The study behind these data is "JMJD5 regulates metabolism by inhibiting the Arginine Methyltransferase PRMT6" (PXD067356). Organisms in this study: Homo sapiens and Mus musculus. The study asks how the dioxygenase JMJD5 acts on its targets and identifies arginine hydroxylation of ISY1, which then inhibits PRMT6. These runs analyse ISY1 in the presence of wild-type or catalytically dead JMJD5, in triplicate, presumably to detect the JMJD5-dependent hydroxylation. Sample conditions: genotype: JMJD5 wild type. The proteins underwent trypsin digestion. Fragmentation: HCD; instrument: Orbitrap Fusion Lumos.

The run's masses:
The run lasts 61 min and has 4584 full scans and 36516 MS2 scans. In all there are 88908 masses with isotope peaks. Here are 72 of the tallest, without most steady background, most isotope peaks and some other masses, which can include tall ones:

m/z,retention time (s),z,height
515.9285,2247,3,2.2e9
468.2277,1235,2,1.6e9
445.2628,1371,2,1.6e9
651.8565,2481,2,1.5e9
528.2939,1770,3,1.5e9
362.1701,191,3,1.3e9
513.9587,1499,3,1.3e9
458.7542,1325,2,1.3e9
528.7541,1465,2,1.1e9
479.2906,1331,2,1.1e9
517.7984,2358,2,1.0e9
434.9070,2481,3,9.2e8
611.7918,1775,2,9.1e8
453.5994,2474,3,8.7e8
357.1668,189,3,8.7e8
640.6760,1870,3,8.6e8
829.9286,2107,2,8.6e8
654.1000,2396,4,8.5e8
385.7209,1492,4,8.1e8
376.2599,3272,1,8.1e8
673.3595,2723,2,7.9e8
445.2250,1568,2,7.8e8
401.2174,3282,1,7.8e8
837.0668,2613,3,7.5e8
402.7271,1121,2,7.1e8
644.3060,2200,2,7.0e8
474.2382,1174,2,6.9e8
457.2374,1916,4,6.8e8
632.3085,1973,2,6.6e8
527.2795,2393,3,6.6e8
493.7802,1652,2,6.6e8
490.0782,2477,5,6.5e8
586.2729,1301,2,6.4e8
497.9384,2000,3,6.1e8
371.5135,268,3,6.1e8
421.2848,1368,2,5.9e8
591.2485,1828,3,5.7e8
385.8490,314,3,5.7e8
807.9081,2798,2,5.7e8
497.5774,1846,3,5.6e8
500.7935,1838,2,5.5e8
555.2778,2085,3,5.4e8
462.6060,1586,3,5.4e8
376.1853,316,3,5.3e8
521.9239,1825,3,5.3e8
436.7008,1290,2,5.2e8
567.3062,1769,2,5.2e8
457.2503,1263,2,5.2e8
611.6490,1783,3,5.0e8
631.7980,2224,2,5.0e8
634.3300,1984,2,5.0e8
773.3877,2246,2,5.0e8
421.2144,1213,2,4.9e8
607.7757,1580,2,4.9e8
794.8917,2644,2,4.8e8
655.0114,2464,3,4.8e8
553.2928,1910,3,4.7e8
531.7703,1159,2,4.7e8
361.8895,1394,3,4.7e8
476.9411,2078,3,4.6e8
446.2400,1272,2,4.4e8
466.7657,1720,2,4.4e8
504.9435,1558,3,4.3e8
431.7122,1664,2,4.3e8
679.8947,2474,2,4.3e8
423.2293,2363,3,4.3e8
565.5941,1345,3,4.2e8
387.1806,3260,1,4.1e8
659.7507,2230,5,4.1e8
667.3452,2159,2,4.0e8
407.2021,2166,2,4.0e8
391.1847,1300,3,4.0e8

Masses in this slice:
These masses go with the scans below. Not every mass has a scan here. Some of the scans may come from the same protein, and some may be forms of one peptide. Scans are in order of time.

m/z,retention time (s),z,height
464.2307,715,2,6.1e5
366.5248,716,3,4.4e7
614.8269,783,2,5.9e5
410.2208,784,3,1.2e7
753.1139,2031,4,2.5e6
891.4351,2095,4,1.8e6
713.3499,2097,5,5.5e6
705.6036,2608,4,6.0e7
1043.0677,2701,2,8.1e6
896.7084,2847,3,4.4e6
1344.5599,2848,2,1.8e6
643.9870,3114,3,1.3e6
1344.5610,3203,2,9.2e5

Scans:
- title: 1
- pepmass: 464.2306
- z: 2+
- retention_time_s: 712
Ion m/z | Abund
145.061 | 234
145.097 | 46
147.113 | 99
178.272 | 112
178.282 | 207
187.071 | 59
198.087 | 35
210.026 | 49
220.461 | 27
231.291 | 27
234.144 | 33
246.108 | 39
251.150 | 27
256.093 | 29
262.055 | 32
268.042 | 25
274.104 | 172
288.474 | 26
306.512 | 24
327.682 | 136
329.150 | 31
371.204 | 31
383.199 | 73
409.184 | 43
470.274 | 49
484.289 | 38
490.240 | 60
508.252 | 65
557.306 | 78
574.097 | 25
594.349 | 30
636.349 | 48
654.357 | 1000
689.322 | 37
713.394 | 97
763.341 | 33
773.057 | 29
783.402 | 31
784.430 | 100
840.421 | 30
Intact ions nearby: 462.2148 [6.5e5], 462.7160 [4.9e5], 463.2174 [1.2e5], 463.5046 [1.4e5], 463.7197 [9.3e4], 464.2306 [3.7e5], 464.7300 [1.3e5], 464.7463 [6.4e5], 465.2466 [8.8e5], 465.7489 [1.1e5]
Peak labels:
145.061 → b2
147.113 → y1
187.071 → internal-GE
246.108 → a3
256.093 → b3-H2O
274.104 → b3
327.682 → y6^2+
383.199 → y7-H2O^2+
409.184 → internal-PSHS
470.274 → y4
508.252 → internal-PSHSV
557.306 → y5
636.349 → y6-H2O
654.357 → y6
763.341 → b8-H2O
783.402 → y7
840.421 → y8
Rank 1: SGEPSHSVK
Match confidence: very high

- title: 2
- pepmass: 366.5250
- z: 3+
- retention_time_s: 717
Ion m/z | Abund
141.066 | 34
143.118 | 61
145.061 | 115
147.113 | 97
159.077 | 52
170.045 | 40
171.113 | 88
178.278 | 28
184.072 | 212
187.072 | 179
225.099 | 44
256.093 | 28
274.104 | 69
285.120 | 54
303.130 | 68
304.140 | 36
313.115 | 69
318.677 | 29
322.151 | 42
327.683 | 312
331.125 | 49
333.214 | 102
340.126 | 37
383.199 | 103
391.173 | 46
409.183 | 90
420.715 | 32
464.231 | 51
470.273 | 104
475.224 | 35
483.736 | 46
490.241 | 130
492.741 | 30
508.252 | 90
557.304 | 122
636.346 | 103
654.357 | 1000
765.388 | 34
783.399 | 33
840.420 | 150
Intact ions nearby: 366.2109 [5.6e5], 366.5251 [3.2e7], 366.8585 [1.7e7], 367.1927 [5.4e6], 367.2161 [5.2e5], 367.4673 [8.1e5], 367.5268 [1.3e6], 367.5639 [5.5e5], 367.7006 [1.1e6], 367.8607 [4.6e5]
Compared with scan 1, this peptide measures about 170.11 Da heavier. The two peak together, so the shorter may have broken off the longer in the ion source. The peaks in common include that scan's y1, y4, y5, y6, y6^2+, y7 and y8.
Peak labels:
143.118 → a2
145.061 → internal-GS
147.113 → y1
159.077 → internal-GE-CO
171.113 → b2
187.072 → internal-GE
225.099 → internal-SH
256.093 → internal-SGE-H2O
274.104 → internal-SGE
304.140 → internal-PSH-H2O
318.677 → y6-H2O^2+
322.151 → internal-PSH
327.683 → y6^2+
331.125 → internal-GSGE
333.214 → y3
383.199 → y7-H2O^2+
409.183 → internal-PSHS
420.715 → y8^2+
464.231 → y9^2+
470.273 → y4
483.736 → y10-H2O^2+
492.741 → y10^2+
508.252 → internal-PSHSV
557.304 → y5
636.346 → y6-H2O
654.357 → y6
765.388 → y7-H2O
783.399 → y7
840.420 → y8
Rank 1: LGSGEPSHSVK
Match confidence: very high

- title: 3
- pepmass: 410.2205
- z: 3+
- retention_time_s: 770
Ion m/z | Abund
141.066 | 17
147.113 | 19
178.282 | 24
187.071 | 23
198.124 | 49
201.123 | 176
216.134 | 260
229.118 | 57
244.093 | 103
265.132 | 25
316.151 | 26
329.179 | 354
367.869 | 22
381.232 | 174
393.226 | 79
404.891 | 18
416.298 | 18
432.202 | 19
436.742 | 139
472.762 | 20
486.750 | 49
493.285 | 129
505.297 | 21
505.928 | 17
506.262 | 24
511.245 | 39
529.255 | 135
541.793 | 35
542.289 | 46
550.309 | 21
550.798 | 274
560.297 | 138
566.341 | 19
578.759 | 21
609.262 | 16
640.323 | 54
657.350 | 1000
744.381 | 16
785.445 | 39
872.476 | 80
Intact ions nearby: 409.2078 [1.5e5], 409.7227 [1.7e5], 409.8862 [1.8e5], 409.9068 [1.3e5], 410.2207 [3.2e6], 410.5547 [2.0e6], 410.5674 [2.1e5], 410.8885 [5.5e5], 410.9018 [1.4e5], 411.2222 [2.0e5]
Peak labels:
147.113 → y1
187.071 → internal-AD
198.124 → internal-SK-H2O
201.123 → internal-LS
216.134 → internal-SK
229.118 → internal-DL
244.093 → b3
316.151 → internal-DLS
329.179 → y5^2+
393.226 → y6^2+
436.742 → y7^2+
493.285 → y8^2+
511.245 → internal-PPC(+57.02)R
541.793 → y9-H2O^2+
542.289 → y9-NH3^2+
550.798 → y9^2+
560.297 → y4
640.323 → y5-NH3
657.350 → y5
785.445 → y6
872.476 → y7
Rank 1: GADLSKPPC(+57.02)RK
Match confidence: very high

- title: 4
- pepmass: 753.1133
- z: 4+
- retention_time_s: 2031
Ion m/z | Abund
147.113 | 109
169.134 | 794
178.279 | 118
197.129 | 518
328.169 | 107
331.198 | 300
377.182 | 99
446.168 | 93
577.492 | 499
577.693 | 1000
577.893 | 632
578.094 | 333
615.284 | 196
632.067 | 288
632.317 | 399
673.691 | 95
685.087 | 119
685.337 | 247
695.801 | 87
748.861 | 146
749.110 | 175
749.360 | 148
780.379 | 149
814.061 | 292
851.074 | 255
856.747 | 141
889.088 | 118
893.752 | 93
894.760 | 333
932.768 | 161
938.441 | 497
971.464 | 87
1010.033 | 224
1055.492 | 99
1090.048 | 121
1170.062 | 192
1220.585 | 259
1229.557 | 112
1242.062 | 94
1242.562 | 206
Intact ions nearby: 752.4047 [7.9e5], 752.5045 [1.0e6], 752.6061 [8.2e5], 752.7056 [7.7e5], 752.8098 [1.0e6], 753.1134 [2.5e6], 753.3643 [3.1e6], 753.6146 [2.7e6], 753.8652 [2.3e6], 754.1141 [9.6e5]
Peak labels:
147.113 → y1
169.134 → a2
197.129 → b2
328.169 → b3
331.198 → y3
673.691 → y16^3+
748.861 → parent-NH3^4+
749.110 → parent-NH3^4+ M+1
749.360 → parent-NH3^4+ M+2
780.379 → y18^3+
814.061 → y19^3+
851.074 → b20^3+
856.747 → y20^3+
893.752 → b21^3+
894.760 → y21^3+
938.441 → y22^3+
971.464 → y23^3+
1010.033 → y16^2+
1090.048 → y17^2+
1170.062 → y18^2+
1220.585 → y19^2+
Rank 1: PVMNQTC(+57.02)C(+57.02)PQYTIRC(+57.02)RPLQFQPSK
Match confidence: high

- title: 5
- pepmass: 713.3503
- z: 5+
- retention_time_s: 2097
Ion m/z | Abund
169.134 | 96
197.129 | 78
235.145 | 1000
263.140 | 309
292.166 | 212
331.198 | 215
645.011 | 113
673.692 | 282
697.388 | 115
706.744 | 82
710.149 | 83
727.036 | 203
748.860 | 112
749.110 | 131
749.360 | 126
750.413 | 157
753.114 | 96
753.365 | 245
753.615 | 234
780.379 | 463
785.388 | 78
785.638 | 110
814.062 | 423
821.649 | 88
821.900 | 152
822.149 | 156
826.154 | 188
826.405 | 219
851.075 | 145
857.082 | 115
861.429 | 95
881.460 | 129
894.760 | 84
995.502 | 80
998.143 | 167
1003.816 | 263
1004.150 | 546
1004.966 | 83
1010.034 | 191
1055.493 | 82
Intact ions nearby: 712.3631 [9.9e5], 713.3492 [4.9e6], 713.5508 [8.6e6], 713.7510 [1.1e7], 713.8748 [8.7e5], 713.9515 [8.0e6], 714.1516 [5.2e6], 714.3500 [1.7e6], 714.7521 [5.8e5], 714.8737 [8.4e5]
Compared with scan 4, the neutral mass is about 553.29 Da heavier. Shared peaks include that scan's y3, y16^2+, y16^3+, y18^3+, y19^3+ and y21^3+. Moved by the same mass: that scan's b2 to 750.413 (b6 here), b3 to 881.460 (b7 here).
Peak labels:
169.134 → internal-PV-CO
197.129 → internal-PV
235.145 → a2
263.140 → b2
292.166 → internal-YK
331.198 → y3
673.692 → y16^3+
727.036 → y17^3+
750.413 → b6
780.379 → y18^3+
814.062 → y19^3+
881.460 → b7
894.760 → y21^3+
995.502 → b8
1003.816 → y24^3+
1004.150 → y24^3+ M+1
1010.034 → y16^2+
Rank 1: YVYKPVMNQTC(+57.02)C(+57.02)PQYTIRC(+57.02)RPLQFQPSK
Match confidence: high

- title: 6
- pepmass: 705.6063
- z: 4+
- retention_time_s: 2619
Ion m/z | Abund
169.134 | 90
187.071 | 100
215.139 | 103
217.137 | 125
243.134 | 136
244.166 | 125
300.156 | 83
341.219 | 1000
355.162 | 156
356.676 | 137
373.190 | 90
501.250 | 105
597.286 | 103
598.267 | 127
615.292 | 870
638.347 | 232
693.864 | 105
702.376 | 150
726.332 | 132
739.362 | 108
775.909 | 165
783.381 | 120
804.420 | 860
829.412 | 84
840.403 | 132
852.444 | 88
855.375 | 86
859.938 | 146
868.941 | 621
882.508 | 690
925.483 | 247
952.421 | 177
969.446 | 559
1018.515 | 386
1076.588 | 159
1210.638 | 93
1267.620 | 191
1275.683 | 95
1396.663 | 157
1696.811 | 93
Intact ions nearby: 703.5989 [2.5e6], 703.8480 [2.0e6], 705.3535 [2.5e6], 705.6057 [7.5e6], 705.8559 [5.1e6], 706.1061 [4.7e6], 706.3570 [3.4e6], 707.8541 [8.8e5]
Peak labels:
187.071 → internal-GE
215.139 → internal-EL-CO
217.137 → a2
243.134 → internal-EL
244.166 → y2
300.156 → internal-GEL
341.219 → y3
355.162 → internal-PAGE
373.190 → b3
501.250 → b4
597.286 → b5-H2O
598.267 → b5-NH3
615.292 → b5
638.347 → y12^2+
693.864 → y13-NH3^2+
702.376 → y13^2+
775.909 → y14^2+
783.381 → b7
804.420 → y15^2+
840.403 → b8
859.938 → y16-H2O^2+
868.941 → y16^2+
882.508 → y8
925.483 → y17^2+
952.421 → b9-NH3
969.446 → b9
1018.515 → y19^2+
1076.588 → y10
1275.683 → y12
Rank 1: LMQQNPAGELEGFQAQGHPPSLFPPK at M+1
Match confidence: very high

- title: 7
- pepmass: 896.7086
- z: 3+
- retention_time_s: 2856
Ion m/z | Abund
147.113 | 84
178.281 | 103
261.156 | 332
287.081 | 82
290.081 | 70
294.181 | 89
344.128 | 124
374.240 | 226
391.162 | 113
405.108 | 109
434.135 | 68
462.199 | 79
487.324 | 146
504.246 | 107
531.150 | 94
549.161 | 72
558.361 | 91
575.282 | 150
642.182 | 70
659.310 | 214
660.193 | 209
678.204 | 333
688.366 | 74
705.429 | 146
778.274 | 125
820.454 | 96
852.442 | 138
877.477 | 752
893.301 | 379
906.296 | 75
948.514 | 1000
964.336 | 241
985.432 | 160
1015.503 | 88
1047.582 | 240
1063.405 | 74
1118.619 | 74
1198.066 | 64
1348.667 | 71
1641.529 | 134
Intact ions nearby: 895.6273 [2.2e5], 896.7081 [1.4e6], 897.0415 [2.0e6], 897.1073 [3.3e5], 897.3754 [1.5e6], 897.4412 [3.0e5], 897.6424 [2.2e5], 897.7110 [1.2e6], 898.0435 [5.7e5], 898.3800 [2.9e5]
Peak labels:
147.113 → y1
261.156 → y2
287.081 → b3-H2O
290.081 → internal-C(+57.02)E
344.128 → internal-PMD
374.240 → y3
391.162 → internal-AGDF
405.108 → internal-C(+57.02)ED
434.135 → b4
487.324 → y4
531.150 → b5-H2O
549.161 → b5
558.361 → y5
660.193 → b6-H2O
678.204 → b6
705.429 → y6
820.454 → y7
877.477 → y8
906.296 → b8
948.514 → y9
1047.582 → y10
1118.619 → y11
1348.667 → y13
1641.529 → b15
Rank 1: GSC(+57.02)EDEPMDSTMDDAVAGDFALINK
Match confidence: very high

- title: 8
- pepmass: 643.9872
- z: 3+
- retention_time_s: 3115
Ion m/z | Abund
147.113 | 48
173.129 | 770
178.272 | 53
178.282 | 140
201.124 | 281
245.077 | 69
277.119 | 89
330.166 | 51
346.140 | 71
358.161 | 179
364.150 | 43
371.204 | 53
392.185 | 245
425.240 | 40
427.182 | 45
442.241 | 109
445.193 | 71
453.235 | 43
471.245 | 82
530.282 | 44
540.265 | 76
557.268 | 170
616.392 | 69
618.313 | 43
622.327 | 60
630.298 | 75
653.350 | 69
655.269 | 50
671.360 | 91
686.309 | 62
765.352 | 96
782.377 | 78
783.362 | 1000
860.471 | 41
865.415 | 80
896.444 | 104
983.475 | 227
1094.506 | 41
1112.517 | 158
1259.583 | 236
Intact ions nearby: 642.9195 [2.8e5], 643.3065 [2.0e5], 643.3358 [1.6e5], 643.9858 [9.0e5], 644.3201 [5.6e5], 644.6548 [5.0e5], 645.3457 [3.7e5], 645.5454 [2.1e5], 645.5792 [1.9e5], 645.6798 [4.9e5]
Peak labels:
147.113 → y1
173.129 → a2
201.124 → b2
245.077 → internal-ED
277.119 → internal-FE
330.166 → b3
346.140 → internal-FES-H2O
358.161 → internal-LED
364.150 → internal-FES
371.204 → y3
392.185 → y7^2+
427.182 → b4-H2O
442.241 → y4
445.193 → b4
471.245 → internal-LEDL
540.265 → b5-H2O
557.268 → y5
630.298 → y11^2+
653.350 → b6-H2O
671.360 → b6
686.309 → y6
765.352 → y7-H2O
783.362 → y7
865.415 → y15^2+
896.444 → y8
983.475 → y9
1094.506 → y10-H2O
1112.517 → y10
1259.583 → y11
Rank 1: SLEDLIFESLPEN(+0.98)ASHK
Match confidence: very high

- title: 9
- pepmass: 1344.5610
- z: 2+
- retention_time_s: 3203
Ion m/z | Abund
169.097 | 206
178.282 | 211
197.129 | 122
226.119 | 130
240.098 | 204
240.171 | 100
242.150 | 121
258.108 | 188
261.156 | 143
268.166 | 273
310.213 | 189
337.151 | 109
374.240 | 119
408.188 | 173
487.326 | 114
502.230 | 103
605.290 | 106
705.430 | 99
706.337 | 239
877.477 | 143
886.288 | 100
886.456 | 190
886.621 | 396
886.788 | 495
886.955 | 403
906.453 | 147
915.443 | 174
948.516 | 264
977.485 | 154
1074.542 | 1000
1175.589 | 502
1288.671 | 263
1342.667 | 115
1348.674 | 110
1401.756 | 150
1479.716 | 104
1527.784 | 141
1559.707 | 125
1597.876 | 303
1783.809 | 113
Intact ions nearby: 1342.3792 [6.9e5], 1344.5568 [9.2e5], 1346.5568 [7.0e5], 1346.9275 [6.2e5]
The same neutral mass as scan 7, at another charge, but 6 min later. Recurring here: that scan's y2, y3, y4, y6, y8, y9 and y13.
Peak labels:
261.156 → y2
374.240 → y3
487.326 → y4
705.430 → y6
877.477 → y8
948.516 → y9
1348.674 → y13
1479.716 → y14
Rank 1: GSC(+57.02)EDEPMDSTMDDAVAGDFALINK
Match confidence: high

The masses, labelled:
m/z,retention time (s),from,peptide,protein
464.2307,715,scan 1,SGEPSHSVK,ATE1
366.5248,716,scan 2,LGSGEPSHSVK,ATE1
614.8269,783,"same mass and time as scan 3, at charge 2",GADLSKPPC(+57.02)RK,ATE1
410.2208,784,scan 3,GADLSKPPC(+57.02)RK,ATE1
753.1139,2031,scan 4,PVMNQTC(+57.02)C(+57.02)PQYTIRC(+57.02)RPLQFQPSK,ATE1
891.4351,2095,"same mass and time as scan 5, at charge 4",YVYKPVMNQTC(+57.02)C(+57.02)PQYTIRC(+57.02)RPLQFQPSK,ATE1
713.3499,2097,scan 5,YVYKPVMNQTC(+57.02)C(+57.02)PQYTIRC(+57.02)RPLQFQPSK,ATE1
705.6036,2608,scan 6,LMQQNPAGELEGFQAQGHPPSLFPPK at M+1,ATE1
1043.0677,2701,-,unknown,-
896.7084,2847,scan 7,GSC(+57.02)EDEPMDSTMDDAVAGDFALINK,ATE1
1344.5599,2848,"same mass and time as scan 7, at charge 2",GSC(+57.02)EDEPMDSTMDDAVAGDFALINK,ATE1
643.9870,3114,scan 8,SLEDLIFESLPEN(+0.98)ASHK,ATE1
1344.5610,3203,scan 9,GSC(+57.02)EDEPMDSTMDDAVAGDFALINK,ATE1

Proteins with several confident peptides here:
- Scans 1, 2, 3, 4, 5, 6, 7, 8 and 9: 8 peptides of Arginyl-tRNA--protein transferase 1 (ATE1, O95260). These scans cover residues 61-88, 109-133, 177-187, 197-207, 220-245 and 253-269 of its 518 residues.